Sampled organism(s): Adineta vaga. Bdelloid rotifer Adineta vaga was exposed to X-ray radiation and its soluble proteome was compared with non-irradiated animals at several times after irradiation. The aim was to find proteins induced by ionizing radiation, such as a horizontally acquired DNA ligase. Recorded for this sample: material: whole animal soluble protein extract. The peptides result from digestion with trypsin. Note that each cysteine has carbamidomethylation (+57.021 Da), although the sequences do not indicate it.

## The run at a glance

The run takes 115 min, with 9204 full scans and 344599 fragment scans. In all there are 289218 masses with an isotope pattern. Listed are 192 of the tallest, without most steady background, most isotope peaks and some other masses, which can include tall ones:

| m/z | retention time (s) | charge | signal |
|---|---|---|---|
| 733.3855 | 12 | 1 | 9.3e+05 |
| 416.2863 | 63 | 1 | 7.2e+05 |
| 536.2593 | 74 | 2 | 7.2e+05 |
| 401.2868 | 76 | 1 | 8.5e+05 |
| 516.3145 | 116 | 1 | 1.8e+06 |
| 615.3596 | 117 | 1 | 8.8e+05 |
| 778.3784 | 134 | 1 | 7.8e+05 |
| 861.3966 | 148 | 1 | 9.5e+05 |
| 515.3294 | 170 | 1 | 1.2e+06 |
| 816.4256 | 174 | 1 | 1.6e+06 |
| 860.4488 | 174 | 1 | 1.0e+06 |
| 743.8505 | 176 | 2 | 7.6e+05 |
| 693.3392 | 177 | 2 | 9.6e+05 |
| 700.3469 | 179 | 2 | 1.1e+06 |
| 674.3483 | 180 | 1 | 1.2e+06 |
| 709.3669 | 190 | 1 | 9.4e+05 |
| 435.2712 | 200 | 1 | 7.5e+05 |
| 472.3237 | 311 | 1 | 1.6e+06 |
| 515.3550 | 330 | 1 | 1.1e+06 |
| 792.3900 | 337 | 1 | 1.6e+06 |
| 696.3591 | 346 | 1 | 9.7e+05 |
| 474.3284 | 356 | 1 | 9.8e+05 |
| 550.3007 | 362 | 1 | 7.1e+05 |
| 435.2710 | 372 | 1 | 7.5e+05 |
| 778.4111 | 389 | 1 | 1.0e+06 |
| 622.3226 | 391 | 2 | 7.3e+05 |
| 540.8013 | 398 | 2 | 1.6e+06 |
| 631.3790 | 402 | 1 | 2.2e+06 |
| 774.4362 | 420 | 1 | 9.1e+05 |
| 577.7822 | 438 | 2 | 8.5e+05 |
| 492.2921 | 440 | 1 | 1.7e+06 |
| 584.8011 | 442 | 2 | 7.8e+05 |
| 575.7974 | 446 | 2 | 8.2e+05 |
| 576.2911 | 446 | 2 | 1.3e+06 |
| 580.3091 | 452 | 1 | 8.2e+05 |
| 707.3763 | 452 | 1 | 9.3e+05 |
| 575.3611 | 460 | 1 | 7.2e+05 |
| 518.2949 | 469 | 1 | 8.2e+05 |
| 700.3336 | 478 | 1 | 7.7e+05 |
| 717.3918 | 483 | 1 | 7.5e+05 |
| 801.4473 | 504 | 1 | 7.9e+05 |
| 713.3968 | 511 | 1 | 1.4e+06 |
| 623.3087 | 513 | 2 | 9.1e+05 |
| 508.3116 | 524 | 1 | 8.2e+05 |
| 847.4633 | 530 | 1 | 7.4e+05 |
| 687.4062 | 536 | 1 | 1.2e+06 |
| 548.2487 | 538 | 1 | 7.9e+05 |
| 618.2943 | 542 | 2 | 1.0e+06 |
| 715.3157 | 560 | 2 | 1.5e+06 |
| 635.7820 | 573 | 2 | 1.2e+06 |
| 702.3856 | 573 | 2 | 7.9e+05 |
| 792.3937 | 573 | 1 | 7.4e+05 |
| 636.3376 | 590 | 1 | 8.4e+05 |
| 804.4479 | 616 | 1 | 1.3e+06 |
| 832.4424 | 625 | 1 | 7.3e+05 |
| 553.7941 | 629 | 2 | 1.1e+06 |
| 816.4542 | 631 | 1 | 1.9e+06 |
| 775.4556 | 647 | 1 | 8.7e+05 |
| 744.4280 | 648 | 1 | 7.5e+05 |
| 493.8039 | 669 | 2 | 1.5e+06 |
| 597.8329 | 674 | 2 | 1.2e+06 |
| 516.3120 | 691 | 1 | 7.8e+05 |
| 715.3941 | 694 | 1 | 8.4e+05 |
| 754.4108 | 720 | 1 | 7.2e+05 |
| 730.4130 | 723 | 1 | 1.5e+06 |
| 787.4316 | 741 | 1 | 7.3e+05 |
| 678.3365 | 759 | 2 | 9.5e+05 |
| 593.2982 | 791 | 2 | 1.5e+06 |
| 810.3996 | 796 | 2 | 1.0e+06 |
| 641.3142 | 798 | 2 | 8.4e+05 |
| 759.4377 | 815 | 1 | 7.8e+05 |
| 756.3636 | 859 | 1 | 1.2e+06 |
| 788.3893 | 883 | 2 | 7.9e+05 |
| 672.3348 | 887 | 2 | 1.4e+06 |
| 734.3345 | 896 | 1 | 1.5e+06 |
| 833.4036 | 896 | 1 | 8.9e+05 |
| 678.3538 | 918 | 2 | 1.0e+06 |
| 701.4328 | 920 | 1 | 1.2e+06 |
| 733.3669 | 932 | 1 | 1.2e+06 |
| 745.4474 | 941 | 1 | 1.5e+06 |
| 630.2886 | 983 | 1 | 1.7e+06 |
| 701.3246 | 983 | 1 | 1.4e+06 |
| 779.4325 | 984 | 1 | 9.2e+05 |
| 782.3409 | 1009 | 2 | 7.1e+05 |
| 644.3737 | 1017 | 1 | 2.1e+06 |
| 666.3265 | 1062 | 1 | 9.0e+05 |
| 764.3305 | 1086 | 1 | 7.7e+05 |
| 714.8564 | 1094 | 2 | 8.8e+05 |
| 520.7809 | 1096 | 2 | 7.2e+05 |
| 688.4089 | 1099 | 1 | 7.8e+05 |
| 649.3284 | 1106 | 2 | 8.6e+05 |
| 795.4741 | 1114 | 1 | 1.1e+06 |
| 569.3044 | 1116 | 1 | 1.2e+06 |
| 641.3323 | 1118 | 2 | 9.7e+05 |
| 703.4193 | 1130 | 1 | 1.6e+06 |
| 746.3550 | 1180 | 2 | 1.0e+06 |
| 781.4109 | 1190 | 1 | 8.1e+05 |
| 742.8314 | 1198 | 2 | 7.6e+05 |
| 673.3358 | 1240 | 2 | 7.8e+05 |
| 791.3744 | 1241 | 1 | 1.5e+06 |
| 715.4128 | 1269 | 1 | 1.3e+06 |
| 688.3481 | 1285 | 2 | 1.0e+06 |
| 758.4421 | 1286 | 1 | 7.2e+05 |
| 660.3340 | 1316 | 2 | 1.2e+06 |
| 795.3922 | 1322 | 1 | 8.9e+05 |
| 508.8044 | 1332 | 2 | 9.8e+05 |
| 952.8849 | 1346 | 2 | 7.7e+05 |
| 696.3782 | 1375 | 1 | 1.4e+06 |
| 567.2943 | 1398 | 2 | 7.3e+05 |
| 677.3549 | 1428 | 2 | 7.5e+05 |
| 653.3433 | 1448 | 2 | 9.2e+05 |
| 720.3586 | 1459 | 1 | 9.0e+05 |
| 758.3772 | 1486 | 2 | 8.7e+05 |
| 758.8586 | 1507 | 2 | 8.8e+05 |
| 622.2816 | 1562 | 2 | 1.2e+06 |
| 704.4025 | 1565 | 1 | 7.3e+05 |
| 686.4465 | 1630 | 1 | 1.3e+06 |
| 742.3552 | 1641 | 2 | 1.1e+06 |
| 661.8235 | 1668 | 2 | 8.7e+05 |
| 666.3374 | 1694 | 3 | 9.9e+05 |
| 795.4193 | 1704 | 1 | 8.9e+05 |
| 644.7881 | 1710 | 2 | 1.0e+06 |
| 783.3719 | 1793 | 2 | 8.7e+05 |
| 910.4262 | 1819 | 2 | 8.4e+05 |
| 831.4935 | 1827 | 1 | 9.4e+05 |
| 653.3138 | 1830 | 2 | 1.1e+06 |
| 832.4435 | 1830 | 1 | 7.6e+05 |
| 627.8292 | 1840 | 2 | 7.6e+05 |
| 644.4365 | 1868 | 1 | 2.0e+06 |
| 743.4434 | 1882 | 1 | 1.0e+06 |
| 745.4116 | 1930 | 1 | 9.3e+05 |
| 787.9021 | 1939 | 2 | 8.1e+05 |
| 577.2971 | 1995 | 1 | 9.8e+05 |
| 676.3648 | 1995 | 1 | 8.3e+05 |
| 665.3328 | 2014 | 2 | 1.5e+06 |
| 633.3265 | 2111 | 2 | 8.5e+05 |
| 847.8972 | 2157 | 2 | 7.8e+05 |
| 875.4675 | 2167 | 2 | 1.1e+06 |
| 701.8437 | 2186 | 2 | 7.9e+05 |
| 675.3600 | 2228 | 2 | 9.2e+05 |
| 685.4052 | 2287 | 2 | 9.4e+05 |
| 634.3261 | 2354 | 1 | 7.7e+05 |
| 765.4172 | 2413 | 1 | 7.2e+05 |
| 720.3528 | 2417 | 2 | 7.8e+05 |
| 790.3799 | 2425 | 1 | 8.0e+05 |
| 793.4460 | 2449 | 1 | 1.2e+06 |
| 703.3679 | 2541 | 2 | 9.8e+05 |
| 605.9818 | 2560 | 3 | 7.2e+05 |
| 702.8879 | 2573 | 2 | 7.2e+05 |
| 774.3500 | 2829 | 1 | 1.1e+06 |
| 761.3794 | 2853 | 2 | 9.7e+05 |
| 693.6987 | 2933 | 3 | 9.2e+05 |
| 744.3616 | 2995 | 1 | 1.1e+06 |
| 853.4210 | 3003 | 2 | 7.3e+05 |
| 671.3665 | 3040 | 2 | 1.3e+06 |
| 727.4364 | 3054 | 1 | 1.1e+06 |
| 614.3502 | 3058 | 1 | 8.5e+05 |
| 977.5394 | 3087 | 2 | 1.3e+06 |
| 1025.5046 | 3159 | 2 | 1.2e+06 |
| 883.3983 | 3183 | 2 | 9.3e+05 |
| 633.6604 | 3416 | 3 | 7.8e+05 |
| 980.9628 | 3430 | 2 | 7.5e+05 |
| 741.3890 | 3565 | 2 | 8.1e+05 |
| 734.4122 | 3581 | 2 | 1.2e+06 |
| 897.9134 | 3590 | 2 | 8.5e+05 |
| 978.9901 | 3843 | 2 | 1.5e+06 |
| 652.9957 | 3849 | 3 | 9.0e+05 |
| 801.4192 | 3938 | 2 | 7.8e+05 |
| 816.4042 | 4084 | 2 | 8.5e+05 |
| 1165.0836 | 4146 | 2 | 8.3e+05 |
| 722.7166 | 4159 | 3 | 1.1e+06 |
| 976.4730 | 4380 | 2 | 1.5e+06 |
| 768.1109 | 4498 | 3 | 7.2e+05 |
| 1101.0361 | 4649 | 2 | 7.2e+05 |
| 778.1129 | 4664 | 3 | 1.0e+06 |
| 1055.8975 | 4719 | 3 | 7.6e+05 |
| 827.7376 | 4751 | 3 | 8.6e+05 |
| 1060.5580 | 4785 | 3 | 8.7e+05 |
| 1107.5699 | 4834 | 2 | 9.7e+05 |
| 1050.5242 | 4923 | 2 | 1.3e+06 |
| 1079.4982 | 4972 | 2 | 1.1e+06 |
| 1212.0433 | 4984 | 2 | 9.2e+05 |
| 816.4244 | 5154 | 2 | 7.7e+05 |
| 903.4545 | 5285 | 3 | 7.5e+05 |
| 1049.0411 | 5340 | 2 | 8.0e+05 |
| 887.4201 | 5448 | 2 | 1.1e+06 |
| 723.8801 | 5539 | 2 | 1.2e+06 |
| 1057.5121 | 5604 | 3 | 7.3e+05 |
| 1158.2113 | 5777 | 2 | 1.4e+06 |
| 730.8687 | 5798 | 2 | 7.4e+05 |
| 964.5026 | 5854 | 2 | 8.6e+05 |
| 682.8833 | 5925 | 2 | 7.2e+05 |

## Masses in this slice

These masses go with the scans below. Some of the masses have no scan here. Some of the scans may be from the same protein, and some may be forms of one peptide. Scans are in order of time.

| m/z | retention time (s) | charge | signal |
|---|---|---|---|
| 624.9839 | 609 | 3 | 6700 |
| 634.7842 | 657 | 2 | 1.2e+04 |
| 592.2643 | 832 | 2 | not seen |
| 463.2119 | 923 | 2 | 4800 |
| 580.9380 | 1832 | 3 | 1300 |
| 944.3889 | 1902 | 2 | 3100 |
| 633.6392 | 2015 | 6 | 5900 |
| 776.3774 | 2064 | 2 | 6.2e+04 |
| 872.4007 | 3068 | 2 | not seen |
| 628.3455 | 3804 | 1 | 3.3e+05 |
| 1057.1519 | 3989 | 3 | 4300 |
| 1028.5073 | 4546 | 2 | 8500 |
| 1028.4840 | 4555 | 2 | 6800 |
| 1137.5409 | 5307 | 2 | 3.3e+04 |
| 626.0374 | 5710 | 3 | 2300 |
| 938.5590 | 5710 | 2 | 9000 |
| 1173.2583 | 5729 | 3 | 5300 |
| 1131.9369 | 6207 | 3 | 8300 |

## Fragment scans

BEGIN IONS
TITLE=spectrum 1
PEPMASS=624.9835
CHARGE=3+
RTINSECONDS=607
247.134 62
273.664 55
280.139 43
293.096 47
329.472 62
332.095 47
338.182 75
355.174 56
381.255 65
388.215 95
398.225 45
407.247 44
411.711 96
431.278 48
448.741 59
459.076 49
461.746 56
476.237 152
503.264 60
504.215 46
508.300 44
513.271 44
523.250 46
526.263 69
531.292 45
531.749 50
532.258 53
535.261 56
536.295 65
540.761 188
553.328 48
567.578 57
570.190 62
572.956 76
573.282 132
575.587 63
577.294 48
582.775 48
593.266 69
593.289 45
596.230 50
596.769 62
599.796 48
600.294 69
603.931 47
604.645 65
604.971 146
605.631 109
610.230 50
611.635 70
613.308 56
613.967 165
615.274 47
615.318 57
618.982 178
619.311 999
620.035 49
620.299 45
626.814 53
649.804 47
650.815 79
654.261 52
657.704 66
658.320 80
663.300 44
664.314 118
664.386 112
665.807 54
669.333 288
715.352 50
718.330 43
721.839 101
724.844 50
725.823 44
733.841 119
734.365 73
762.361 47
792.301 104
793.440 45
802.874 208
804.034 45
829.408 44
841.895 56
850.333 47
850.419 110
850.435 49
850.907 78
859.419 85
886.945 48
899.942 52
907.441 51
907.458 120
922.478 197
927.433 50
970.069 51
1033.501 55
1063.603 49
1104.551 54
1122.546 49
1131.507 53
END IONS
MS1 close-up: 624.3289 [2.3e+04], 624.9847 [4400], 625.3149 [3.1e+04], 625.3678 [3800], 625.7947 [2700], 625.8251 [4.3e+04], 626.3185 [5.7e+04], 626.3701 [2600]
Best match: unknown

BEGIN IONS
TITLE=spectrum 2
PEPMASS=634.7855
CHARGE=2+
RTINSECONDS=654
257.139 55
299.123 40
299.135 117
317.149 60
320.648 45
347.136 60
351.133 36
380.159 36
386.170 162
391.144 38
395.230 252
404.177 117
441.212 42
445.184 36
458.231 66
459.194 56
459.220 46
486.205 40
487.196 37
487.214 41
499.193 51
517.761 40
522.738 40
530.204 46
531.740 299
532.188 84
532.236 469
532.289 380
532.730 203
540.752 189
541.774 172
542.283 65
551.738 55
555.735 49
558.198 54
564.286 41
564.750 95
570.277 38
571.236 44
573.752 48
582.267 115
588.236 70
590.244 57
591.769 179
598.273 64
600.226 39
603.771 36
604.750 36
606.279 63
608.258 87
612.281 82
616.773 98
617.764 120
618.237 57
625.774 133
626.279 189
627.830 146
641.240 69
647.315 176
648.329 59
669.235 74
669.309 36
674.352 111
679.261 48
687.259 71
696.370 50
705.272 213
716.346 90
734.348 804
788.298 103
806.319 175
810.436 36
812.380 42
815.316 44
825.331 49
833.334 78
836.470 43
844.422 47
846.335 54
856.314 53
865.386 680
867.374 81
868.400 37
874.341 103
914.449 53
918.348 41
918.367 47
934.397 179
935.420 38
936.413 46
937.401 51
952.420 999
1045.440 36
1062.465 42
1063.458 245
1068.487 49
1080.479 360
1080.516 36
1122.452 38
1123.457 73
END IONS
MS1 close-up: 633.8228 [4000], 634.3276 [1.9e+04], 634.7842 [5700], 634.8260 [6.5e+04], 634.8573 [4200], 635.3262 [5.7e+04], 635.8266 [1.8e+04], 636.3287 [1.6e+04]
Best match: STQSMSDHFTK
Est. probability: 0.99
Lower-ranked matches: -
Peak identities: 952.42 -> y8 | 734.35 -> y6 | 865.39 -> y7 | 532.24 -> y9-NH3 2+ | 532.29 -> y4 | 1080.48 -> y9 | 531.74 -> y9-H2O 2+ | 395.23 -> y3 | 1063.46 -> y9-NH3 | 626.28 -> precursor-H2O 2+ iso1 | 647.32 -> y5 | 386.17 -> b4-H2O | 625.77 -> precursor-H2O 2+ | 299.14 -> b3-H2O | 404.18 -> b4 | 582.27 -> y10-H2O 2+ | 874.34 -> b8 | 716.35 -> y6-H2O | 347.14 -> internal-QSM | 317.15 -> b3 | 1062.47 -> y9-H2O | 1122.45 -> b10 | 487.20 -> internal-SDHF

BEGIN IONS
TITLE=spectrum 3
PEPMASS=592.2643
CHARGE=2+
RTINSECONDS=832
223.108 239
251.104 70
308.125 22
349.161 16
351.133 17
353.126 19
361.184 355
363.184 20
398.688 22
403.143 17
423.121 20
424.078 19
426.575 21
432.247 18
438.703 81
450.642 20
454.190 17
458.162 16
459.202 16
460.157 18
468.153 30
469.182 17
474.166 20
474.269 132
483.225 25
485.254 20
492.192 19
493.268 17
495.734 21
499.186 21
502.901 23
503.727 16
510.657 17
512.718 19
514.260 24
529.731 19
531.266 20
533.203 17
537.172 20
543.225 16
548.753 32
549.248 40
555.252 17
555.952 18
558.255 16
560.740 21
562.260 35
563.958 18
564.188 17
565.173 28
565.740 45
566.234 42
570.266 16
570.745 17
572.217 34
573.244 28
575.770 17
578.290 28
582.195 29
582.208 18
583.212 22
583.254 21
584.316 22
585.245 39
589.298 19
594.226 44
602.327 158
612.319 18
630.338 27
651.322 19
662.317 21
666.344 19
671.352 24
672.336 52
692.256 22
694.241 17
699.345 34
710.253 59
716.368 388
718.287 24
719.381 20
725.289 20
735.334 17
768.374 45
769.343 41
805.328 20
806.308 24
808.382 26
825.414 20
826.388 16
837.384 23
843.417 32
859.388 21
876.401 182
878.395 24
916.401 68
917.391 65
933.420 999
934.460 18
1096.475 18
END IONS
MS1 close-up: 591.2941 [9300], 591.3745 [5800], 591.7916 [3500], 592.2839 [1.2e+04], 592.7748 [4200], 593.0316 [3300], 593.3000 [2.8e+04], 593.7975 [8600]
Best match: SYGCNQIGER
Est. probability: 0.99
Lower-ranked matches: -
Peak identities: 933.42 -> y8 | 716.37 -> y6 | 361.18 -> y3 | 223.11 -> a2 | 876.40 -> y7 | 602.33 -> y5 | 474.27 -> y4 | 438.70 -> y7 2+ | 251.10 -> b2 | 916.40 -> y8-NH3 | 710.25 -> b6 | 699.35 -> y6-NH3 | 548.75 -> y9 2+ | 468.15 -> b4 | 582.20 -> b5 | 565.17 -> b5-NH3 | 806.31 -> b7-NH3 | 584.32 -> y5-H2O | 692.26 -> b6-H2O | 308.13 -> b3 | 859.39 -> y7-NH3 | 583.25 -> precursor-H2O 2+ | 805.33 -> b7-H2O | 460.16 -> internal-GCNQ | 1096.48 -> y9 | 564.19 -> b5-H2O | 403.14 -> internal-CNQ

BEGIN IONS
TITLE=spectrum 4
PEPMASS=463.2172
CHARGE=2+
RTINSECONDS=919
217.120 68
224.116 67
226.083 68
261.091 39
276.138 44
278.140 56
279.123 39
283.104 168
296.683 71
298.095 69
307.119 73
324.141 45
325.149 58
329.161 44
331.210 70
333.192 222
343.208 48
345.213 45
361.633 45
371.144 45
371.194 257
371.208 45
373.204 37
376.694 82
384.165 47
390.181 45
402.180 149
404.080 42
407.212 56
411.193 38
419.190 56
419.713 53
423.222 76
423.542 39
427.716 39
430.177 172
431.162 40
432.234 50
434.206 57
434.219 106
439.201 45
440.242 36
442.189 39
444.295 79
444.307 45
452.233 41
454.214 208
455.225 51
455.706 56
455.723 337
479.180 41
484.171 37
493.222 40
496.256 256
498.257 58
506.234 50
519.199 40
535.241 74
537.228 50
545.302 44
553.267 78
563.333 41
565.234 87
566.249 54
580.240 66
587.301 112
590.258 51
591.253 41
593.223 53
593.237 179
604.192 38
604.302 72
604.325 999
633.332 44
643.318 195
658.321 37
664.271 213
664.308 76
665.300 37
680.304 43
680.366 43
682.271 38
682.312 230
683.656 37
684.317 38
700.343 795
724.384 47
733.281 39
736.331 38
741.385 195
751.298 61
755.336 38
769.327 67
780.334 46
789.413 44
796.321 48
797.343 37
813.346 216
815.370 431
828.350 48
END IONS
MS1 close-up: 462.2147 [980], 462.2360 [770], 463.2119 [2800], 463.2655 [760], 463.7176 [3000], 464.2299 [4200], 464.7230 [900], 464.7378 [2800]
Best match: QD(-18.01)GFYASR
Est. probability: 0.70
Lower-ranked matches: -
Peak identities: 700.34 -> y6 | 496.26 -> y4 | 333.19 -> y3 | 664.27 -> b6 | 454.21 -> precursor-H2O 2+ | 643.32 -> y5 | 593.24 -> b5 | 430.18 -> b4 | 283.10 -> b3 | 402.18 -> a4 | 226.08 -> b2 | 751.30 -> b7 | 780.33 -> y7-NH3 | 390.18 -> y7-H2O 2+ | 439.20 -> internal-GFYA | 733.28 -> b7-H2O | 797.34 -> y7

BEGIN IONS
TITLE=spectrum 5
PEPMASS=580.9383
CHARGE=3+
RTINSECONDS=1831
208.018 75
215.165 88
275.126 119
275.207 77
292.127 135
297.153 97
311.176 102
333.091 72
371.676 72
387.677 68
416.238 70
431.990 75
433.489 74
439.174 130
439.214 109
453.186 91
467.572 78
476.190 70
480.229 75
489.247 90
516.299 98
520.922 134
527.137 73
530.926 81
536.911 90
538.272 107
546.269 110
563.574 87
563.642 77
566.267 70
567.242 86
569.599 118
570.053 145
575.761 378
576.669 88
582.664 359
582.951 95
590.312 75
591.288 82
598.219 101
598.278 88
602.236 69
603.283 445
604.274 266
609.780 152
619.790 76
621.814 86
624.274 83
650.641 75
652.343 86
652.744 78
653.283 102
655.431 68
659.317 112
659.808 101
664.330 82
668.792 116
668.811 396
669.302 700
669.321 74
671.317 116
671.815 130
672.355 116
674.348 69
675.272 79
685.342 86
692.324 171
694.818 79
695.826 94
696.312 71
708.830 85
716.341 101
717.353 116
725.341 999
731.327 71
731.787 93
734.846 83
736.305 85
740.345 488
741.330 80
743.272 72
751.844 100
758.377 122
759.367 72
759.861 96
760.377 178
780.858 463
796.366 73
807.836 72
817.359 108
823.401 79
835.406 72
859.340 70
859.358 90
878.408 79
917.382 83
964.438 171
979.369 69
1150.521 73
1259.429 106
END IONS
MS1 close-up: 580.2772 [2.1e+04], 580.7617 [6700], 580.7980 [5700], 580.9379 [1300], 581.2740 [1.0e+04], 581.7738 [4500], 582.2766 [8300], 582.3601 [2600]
Best match: YQLWWSHHNEQGR
Est. probability: 0.99
Lower-ranked matches: -
Peak identities: 725.34 -> y11 2+ | 740.35 -> y6 | 780.86 -> y12-NH3 2+ | 603.28 -> y5 | 575.76 -> y9 2+ | 964.44 -> y8 | 292.13 -> b2 | 668.79 -> y10 2+ | 659.81 -> y10-H2O 2+ | 716.34 -> y11-H2O 2+ | 489.25 -> y4 | 567.24 -> y9-NH3 2+ | 591.29 -> b4 | 1150.52 -> y9 | 759.37 -> b5-H2O

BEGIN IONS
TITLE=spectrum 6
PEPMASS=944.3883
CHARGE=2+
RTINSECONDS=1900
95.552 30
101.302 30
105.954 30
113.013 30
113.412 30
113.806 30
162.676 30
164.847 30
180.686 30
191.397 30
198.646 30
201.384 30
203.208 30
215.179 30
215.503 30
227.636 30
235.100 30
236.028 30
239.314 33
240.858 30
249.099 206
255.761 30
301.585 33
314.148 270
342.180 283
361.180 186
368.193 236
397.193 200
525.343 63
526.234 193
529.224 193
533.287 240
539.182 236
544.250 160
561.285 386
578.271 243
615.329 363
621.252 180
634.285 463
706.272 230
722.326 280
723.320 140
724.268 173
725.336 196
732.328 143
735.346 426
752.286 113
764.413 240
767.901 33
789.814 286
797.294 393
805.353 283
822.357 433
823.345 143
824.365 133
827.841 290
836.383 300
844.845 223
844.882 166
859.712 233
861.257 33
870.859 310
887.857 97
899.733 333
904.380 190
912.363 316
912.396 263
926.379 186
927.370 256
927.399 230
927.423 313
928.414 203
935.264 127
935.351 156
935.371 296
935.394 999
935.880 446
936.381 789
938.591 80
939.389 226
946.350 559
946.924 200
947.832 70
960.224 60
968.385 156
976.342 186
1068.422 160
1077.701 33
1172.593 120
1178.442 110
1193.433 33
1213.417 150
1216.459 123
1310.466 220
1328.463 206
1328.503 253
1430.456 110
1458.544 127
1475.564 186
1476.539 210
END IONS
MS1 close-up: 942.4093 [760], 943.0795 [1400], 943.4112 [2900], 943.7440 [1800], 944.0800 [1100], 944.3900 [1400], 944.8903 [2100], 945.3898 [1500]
Best match: unknown

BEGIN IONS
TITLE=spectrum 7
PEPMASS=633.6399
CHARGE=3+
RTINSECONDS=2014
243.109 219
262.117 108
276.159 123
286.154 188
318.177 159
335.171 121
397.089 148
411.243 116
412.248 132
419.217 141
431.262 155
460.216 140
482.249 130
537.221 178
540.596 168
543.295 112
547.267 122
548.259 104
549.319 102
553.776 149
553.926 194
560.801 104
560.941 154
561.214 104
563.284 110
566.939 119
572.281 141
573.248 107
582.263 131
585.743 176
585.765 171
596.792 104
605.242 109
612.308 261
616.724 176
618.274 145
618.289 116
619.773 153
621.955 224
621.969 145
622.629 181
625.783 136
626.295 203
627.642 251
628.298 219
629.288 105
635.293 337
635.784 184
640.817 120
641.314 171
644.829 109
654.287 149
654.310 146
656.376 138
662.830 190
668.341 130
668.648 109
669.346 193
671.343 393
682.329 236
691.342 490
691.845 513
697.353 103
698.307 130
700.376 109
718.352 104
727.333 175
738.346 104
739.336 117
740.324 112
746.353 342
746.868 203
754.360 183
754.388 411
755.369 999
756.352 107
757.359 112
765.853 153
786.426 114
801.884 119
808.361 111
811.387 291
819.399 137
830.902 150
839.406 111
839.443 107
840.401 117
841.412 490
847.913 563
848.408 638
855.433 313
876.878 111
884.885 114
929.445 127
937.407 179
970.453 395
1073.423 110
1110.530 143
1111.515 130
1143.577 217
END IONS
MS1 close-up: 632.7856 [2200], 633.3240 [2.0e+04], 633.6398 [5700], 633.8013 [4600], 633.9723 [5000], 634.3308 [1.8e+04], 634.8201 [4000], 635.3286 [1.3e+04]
Best match: none found

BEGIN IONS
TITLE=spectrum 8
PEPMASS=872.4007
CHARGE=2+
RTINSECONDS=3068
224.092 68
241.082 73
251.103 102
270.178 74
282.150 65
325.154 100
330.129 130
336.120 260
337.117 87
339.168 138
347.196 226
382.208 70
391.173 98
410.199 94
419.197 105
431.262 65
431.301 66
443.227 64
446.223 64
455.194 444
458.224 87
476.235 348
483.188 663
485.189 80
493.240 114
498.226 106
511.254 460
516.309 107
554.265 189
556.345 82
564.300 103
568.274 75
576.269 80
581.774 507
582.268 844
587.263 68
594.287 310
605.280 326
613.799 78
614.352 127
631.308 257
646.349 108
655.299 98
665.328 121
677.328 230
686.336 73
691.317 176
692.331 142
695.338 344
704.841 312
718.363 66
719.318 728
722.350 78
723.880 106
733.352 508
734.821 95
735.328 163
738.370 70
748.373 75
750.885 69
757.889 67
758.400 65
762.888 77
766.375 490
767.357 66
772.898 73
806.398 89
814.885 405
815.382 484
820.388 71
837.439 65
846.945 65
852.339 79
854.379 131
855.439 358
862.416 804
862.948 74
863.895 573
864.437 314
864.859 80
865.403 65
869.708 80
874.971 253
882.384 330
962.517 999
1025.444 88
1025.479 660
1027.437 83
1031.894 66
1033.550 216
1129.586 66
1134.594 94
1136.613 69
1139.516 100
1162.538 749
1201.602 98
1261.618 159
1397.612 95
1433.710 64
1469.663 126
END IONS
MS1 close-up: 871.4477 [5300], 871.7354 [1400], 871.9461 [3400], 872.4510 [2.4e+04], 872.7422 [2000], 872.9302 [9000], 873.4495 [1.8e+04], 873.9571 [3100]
Best match: DYGFVHYGSIEEAEK
Est. probability: 0.99
Lower-ranked matches: -
Peak identities: 862.42 -> y8 | 1162.54 -> y10 | 719.32 -> b6 | 483.19 -> b4 | 1025.48 -> y9 | 863.90 -> precursor-NH3 2+ | 733.35 -> y13 2+ | 581.77 -> y10 2+ | 815.38 -> y14 2+ iso1 | 455.19 -> a4 | 814.89 -> y14 2+ | 476.24 -> y4 | 882.38 -> b7 | 605.28 -> y5 | 704.84 -> y12 2+ | 336.12 -> b3 | 631.31 -> y11 2+ | 347.20 -> y3 | 691.32 -> a6 | 735.33 -> b13 2+ iso1 | 1261.62 -> y11 | 330.13 -> internal-EEA | 251.10 -> a2 | 1139.52 -> b10 | 734.82 -> b13 2+ | 1397.61 -> b12 | 458.22 -> y4-H2O | 587.26 -> y5-H2O | 718.36 -> y6

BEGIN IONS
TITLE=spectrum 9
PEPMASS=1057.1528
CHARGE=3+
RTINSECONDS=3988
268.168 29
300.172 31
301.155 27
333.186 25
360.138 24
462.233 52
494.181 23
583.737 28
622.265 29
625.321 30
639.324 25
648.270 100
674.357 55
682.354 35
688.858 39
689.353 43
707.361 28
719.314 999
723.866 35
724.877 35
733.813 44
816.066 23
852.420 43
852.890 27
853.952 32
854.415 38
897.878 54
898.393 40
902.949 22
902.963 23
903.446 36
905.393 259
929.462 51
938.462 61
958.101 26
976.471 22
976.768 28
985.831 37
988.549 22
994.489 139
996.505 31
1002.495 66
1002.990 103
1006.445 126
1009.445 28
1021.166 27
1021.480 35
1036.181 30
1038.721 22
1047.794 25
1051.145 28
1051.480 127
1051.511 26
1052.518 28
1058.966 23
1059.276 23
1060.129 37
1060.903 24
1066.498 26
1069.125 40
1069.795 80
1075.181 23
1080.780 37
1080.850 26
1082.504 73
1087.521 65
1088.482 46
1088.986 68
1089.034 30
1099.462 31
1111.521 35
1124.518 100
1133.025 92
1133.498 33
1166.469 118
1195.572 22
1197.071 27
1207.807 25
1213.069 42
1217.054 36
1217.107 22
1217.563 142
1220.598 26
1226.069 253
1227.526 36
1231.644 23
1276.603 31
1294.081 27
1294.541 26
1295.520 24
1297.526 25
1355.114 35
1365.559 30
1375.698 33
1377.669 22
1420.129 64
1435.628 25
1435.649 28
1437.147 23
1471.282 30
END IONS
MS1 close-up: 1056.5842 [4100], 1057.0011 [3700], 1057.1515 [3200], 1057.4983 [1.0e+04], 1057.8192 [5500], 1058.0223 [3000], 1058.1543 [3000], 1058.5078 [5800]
Best match: LWWVQHGSPQGVAQETAQCTWPCETGR
Est. probability: 0.99
Lower-ranked matches: -
Peak identities: 719.31 -> y6 | 905.39 -> y7 | 1226.07 -> b21 2+ | 1217.56 -> b21-NH3 2+ | 994.49 -> b8 | 1051.48 -> precursor-NH3 3+ | 1006.45 -> y8 | 1166.47 -> y9 | 1002.99 -> b18 2+ iso1 | 1124.52 -> b20-NH3 2+ | 1133.03 -> b20 2+ | 1082.50 -> b19 2+ | 1088.99 -> y19 2+ iso1 | 1002.50 -> b18 2+ | 938.46 -> b17 2+ | 897.88 -> y15 2+ | 462.23 -> y4 | 929.46 -> b17-H2O 2+ | 1088.48 -> y19 2+ | 733.81 -> y12 2+ | 852.42 -> b15 2+ | 903.45 -> b16 2+ iso1 | 1217.05 -> b21-H2O 2+ | 723.87 -> b13 2+ | 1375.70 -> b12 | 300.17 -> b2 | 1276.60 -> b11 | 1365.56 -> y11 | 622.27 -> y5 | 1435.65 -> y25 2+ | 583.74 -> y9 2+ | 1051.15 -> precursor-H2O 3+ | 1294.54 -> y10 | 333.19 -> y3 | 976.47 -> b8-H2O | 902.95 -> b16 2+

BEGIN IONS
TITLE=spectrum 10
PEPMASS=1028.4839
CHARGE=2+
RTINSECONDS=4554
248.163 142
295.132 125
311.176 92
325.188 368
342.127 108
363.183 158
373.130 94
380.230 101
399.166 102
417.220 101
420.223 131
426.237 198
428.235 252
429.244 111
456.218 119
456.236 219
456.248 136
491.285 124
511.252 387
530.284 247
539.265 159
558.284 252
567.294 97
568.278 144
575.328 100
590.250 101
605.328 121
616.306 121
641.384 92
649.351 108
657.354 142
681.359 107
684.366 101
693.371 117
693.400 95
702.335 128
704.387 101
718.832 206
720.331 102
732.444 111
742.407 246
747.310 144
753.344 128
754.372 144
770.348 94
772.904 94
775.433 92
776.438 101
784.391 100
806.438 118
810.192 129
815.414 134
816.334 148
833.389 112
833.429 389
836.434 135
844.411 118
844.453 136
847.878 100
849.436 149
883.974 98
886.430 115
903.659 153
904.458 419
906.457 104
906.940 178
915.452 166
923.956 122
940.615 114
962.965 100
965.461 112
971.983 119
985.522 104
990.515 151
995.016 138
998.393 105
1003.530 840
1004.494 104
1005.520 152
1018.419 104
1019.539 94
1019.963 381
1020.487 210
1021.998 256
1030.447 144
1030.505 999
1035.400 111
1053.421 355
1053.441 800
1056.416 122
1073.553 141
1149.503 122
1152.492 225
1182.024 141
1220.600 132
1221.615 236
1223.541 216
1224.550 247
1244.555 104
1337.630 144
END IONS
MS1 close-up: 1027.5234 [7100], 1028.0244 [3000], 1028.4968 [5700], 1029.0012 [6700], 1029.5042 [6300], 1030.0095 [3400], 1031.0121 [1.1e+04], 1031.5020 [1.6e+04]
Best match: MPNLTYLAVPNCDGFTDK
Est. probability: 0.90
Lower-ranked matches: -
Peak identities: 1003.53 -> b9 | 904.46 -> b8 | 833.43 -> b7 | 1019.96 -> precursor-NH3 2+ | 325.19 -> internal-PNL | 1053.42 -> y9 | 428.24 -> a4 | 1224.55 -> y11 iso1 | 1152.49 -> y10 | 456.24 -> b4 | 1223.54 -> y11 | 426.24 -> internal-PNLT | 539.27 -> b5-H2O | 363.18 -> y3 | 815.41 -> b7-H2O | 702.34 -> b6-H2O | 491.29 -> internal-LTYL | 1035.40 -> y9-H2O | 985.52 -> b9-H2O | 720.33 -> b6 | 962.97 -> y17 2+

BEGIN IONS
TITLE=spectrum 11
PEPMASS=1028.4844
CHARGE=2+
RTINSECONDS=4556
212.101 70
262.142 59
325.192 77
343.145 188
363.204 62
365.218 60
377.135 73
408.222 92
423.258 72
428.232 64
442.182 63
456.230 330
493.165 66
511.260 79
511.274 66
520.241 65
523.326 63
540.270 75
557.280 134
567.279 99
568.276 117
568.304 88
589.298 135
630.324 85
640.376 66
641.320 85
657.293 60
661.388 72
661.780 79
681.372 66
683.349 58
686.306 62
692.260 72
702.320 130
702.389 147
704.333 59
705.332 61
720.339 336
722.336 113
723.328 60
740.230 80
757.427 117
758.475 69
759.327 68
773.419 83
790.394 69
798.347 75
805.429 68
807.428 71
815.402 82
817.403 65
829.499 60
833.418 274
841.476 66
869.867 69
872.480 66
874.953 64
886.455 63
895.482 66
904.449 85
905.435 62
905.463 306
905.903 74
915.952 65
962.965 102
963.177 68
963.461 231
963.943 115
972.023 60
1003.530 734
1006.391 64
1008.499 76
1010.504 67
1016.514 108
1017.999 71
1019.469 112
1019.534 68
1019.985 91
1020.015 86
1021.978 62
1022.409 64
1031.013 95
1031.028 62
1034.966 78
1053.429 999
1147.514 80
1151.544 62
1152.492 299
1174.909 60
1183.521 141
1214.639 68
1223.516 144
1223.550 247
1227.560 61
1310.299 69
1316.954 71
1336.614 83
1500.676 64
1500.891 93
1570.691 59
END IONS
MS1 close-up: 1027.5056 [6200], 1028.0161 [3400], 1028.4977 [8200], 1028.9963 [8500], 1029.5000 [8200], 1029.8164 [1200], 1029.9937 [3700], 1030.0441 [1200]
The same precursor as scan 10 and at about the same time. Recurring here: scan 10's b6, b7, b8, b9, y9, y10, y11 and y17 2+.
Best match: MPNLTYLAVPNCDGFTDK
Est. probability: 0.99
Lower-ranked matches: -
Peak identities: 1053.43 -> y9 | 1003.53 -> b9 | 720.34 -> b6 | 456.23 -> b4 | 1152.49 -> y10 | 833.42 -> b7 | 1223.55 -> y11 | 963.46 -> y17 2+ iso1 | 343.15 -> b3 | 702.39 -> internal-PNLTYL | 589.30 -> internal-PNLTY | 557.28 -> b5 | 702.32 -> b6-H2O | 1019.47 -> precursor-H2O 2+ | 962.97 -> y17 2+ | 567.28 -> y5 | 1019.99 -> precursor-NH3 2+ | 904.45 -> b8 | 1336.61 -> y12 | 815.40 -> b7-H2O | 905.90 -> y16-NH3 2+ | 805.43 -> a7 | 1214.64 -> b11 | 428.23 -> a4 | 886.46 -> b8-H2O | 905.44 -> y16-H2O 2+ | 262.14 -> y2

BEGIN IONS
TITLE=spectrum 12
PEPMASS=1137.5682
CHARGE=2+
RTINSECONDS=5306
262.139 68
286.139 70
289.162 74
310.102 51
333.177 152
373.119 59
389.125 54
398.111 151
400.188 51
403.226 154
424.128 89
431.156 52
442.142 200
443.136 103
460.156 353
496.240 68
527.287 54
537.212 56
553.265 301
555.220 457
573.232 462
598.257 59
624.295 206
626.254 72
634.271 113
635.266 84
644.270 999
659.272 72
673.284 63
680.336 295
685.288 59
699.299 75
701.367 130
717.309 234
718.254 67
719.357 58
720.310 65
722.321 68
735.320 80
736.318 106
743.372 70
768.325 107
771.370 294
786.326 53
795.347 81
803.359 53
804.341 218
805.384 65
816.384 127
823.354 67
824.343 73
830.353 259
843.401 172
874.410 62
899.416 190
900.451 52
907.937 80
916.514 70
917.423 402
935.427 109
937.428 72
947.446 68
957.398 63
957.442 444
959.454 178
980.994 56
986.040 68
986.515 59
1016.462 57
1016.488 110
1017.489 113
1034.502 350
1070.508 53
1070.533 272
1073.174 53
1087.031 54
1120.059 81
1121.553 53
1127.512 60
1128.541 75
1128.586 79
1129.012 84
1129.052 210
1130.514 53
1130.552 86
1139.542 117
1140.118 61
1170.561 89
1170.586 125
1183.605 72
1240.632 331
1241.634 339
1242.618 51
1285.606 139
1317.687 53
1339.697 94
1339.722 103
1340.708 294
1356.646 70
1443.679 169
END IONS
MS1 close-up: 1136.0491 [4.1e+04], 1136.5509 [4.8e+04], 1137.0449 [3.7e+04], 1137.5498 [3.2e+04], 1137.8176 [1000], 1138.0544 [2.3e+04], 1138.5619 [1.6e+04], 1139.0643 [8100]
Best match: TTTSDQTSIVGLLNYYNDLR
Est. probability: 0.99
Lower-ranked matches: -
Peak identities: 555.22 -> internal-NYYN | 957.44 -> y7 | 917.42 -> b9-H2O | 1034.50 -> b10 | 1241.63 -> y10 iso1 | 1240.63 -> y10 | 680.34 -> y5 | 1070.53 -> y8 | 717.31 -> b7-H2O | 804.34 -> b8-H2O | 1129.05 -> precursor-NH3 2+ | 843.40 -> y6 | 403.23 -> y3 | 634.27 -> b6 | 1017.49 -> b10-NH3 | 1016.49 -> b10-H2O | 935.43 -> b9 | 1339.70 -> y11 | 735.32 -> b7 | 1128.54 -> precursor-H2O 2+ | 1183.61 -> y9 | 286.14 -> b3-H2O | 1087.03 -> y19 2+ | 1317.69 -> b13

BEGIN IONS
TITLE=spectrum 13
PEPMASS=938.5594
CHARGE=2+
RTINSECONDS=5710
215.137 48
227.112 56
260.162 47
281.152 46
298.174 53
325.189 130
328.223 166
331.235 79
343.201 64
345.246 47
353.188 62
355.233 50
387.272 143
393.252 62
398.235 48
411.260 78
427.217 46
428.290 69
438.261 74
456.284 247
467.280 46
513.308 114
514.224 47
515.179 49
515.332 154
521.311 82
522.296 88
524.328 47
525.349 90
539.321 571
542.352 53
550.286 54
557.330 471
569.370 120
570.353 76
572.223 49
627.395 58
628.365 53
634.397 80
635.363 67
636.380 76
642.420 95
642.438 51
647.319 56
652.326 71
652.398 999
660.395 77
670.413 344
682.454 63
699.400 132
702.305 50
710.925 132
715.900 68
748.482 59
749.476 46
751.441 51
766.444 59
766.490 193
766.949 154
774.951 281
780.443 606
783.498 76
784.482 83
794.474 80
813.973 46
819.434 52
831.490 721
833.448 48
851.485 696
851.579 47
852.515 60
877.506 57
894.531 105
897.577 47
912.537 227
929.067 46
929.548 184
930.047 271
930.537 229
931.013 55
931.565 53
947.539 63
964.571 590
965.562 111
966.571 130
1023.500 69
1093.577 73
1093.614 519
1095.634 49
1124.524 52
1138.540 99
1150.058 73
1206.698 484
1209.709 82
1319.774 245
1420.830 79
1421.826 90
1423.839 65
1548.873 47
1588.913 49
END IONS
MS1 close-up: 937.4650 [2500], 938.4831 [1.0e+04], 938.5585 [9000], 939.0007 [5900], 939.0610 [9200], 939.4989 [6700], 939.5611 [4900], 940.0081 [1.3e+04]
Best match: TILQTIIEIAQHQVIR
Est. probability: 0.99
Lower-ranked matches: -
Peak identities: 652.40 -> y5 | 831.49 -> y14 2+ | 851.49 -> y7 | 780.44 -> y6 | 964.57 -> y8 | 539.32 -> b5-H2O | 1093.61 -> y9 | 1206.70 -> y10 | 557.33 -> b5 | 670.41 -> b6 | 774.95 -> y13 2+ | 930.05 -> precursor-NH3 2+ | 456.28 -> b4 | 1319.77 -> y11 | 912.54 -> b8 | 929.55 -> precursor-H2O 2+ | 328.22 -> b3 | 515.33 -> y4 | 387.27 -> y3 | 710.93 -> y12 2+ | 325.19 -> internal-LQT-H2O | 894.53 -> b8-H2O | 642.42 -> a6 | 1421.83 -> y12 iso1 | 1420.83 -> y12 | 660.40 -> y11 2+ | 783.50 -> b7 | 428.29 -> a4 | 635.36 -> y5-NH3 | 343.20 -> internal-LQT | 947.54 -> y8-NH3 | 766.44 -> y13-NH3 2+ | 355.23 -> internal-ILQ | 1588.91 -> b14 | 215.14 -> b2 | 1548.87 -> y13

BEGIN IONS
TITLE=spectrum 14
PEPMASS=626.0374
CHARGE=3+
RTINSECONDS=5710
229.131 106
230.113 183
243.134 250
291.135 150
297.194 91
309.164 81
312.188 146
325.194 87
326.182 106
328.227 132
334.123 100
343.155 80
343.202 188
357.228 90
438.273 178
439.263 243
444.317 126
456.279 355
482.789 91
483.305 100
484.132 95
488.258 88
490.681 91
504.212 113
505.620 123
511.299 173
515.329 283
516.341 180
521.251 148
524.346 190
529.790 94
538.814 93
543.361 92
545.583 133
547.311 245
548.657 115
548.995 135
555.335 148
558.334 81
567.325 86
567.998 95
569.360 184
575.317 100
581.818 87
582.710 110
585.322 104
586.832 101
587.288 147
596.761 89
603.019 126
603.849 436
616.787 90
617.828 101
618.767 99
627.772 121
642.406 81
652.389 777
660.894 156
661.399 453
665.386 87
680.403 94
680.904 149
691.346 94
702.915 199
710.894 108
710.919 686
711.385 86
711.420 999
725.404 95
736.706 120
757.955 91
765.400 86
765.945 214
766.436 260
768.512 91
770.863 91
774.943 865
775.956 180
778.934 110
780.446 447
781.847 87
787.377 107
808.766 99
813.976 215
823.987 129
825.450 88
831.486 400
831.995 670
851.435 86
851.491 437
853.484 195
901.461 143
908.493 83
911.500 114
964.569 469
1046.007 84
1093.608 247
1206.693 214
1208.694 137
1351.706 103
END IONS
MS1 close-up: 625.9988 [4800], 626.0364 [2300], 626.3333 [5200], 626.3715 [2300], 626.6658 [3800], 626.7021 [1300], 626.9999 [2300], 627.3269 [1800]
The same neutral mass as scan 13, at another charge and at about the same time. Shared peaks include scan 13's y6, y7, y8, y9, y10, y12 2+, y13 2+ and y14 2+.
Best match: TILQTIIEIAQHQVIR
Est. probability: 0.99
Lower-ranked matches: -
Peak identities: 711.42 -> y12 2+ iso1 | 774.94 -> y13 2+ | 652.39 -> y5 | 710.92 -> y12 2+ | 964.57 -> y8 | 780.45 -> y6 | 851.49 -> y7 | 603.85 -> y10 2+ | 831.49 -> y14 2+ | 456.28 -> b4 | 515.33 -> y4 | 766.44 -> y13-NH3 2+ | 1093.61 -> y9 | 547.31 -> y9 2+ | 765.95 -> y13-H2O 2+ | 1206.69 -> y10 | 438.27 -> b4-H2O | 328.23 -> b3 | 482.79 -> y8 2+

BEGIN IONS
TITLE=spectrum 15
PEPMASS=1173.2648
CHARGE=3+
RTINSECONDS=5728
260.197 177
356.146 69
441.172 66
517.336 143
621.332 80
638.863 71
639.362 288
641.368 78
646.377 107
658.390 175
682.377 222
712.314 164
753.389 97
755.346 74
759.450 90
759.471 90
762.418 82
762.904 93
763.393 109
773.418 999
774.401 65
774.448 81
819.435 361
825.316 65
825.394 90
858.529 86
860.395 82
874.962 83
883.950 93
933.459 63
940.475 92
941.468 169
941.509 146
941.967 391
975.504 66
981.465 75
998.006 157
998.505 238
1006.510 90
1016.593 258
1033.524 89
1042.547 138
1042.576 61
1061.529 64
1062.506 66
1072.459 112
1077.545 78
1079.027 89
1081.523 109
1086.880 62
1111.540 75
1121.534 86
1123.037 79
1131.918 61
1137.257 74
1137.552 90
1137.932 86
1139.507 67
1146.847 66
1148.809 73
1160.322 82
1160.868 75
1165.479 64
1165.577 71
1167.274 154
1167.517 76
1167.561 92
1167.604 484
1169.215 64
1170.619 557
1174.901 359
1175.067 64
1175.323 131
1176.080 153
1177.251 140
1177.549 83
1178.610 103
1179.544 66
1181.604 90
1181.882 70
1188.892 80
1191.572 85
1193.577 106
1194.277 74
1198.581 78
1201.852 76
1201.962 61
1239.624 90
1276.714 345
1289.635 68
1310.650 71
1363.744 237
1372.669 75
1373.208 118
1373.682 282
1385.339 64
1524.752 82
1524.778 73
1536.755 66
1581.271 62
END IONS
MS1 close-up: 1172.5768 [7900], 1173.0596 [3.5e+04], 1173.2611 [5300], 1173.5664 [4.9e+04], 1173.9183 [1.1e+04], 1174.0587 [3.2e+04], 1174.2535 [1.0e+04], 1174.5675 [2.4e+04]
Best match: LFIGNLDPSTQPEELNELCSPFGTVLEASVIK
Est. probability: 0.90
Lower-ranked matches: -
Peak identities: 773.42 -> b7 | 1167.60 -> precursor-NH3 3+ | 1016.59 -> y10 | 260.20 -> y2 | 658.39 -> b6 | 712.31 -> internal-PEELNE | 1167.27 -> precursor-H2O 3+ | 517.34 -> y5 | 1373.21 -> y25 2+ | 646.38 -> y6 | 940.48 -> b9-NH3 | 759.47 -> y7 | 858.53 -> y8 | 641.37 -> b6-NH3 | 356.15 -> internal-PEE

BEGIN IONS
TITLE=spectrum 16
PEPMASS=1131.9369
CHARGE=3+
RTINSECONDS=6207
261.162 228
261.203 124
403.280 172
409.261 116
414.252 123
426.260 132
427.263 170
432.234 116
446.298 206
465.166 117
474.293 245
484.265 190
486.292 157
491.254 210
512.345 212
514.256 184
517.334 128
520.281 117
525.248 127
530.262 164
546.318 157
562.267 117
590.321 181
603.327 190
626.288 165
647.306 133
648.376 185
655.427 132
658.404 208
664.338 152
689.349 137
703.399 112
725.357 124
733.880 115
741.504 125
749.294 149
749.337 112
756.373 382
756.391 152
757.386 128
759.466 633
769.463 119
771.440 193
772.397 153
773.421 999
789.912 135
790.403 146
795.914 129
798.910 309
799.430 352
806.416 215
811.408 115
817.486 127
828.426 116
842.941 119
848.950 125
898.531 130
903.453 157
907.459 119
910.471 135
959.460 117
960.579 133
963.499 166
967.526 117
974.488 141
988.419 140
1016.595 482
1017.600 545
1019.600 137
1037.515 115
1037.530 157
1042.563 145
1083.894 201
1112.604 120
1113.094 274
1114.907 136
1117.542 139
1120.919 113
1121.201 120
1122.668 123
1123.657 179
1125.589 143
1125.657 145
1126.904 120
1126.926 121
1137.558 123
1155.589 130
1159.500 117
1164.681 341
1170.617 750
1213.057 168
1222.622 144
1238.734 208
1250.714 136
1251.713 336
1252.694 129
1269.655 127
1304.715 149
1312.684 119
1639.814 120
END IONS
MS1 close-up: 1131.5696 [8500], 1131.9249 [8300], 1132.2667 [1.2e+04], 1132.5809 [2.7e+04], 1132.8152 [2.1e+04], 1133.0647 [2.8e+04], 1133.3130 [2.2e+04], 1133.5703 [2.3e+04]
Best match: LFIGNLDPATQPAELSELFSAYGSILEASVIK
Est. probability: 0.90
Lower-ranked matches: -
Peak identities: 773.42 -> b7 | 1170.62 -> b11 | 759.47 -> y7 | 1017.60 -> y10 iso1 | 1016.60 -> y10 | 799.43 -> y15 2+ | 261.16 -> b2 | 658.40 -> b6 | 446.30 -> y4 | 756.39 -> b7-NH3 | 1042.56 -> b10 | 1250.71 -> y12 | 517.33 -> y5 | 1112.60 -> y21 2+

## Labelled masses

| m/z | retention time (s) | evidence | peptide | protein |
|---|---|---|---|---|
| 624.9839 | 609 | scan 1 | not assigned | - |
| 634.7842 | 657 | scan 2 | STQSMSDHFTK | MED17 |
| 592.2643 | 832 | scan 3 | SYGCNQIGER | Chitin-binding type-2 domain-containing protein (A0A814XT74) |
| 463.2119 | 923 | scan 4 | QD(-18.01)GFYASR (uncertain) | Chitin-binding type-2 domain-containing protein (A0A814XT74), if the peptide is right |
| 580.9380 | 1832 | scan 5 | YQLWWSHHNEQGR | a variant or close relative of Chitin-binding type-2 domain-containing protein (A0A814XT74) |
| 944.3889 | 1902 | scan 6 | not assigned | - |
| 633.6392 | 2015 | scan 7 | not assigned | - |
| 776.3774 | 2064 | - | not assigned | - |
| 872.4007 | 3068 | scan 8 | DYGFVHYGSIEEAEK | RRM domain-containing protein (A0A813YZF4) |
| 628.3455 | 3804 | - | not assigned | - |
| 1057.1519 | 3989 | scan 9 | LWWVQHGSPQGVAQETAQCTWPCETGR | Chitin-binding type-2 domain-containing protein (A0A814XT74) |
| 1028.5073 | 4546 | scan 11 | MPNLTYLAVPNCDGFTDK | F-box domain-containing protein (A0A814LRL1) |
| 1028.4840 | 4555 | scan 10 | MPNLTYLAVPNCDGFTDK | F-box domain-containing protein (A0A814LRL1) |
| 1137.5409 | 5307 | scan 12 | TTTSDQTSIVGLLNYYNDLR | F-box domain-containing protein (A0A814LRL1) |
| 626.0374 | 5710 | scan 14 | TILQTIIEIAQHQVIR | MED17 |
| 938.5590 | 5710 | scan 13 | TILQTIIEIAQHQVIR | MED17 |
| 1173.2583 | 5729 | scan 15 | LFIGNLDPSTQPEELNELCSPFGTVLEASVIK | RRM domain-containing protein (A0A813YZF4) |
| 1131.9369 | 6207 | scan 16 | LFIGNLDPATQPAELSELFSAYGSILEASVIK | a variant or close relative of RRM domain-containing protein (A0A813YZF4) |

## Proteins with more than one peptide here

- Scans 2, 13 and 14: 2 peptides of Mediator of RNA polymerase II transcription subunit 17 (MED17, A0A815C6K6, Adineta ricciae). These scans cover residues 31-41 and 409-424 of its 631 residues.
- Scans 3, 5 and 9: 3 peptides of Chitin-binding type-2 domain-containing protein (XAT740_LOCUS24657, A0A814XT74, Adineta ricciae) or of its close relatives. Scan 4 may belong here too.
- Scans 8, 15 and 16: 3 peptides of RRM domain-containing protein (IZO911_LOCUS11778, A0A813YZF4, Adineta steineri) or of its close relatives.
- Scans 10, 11 and 12: 2 peptides of F-box domain-containing protein (EDS130_LOCUS11978, A0A814LRL1, Adineta ricciae). These scans cover residues 339-356 and 519-538 of its 540 residues.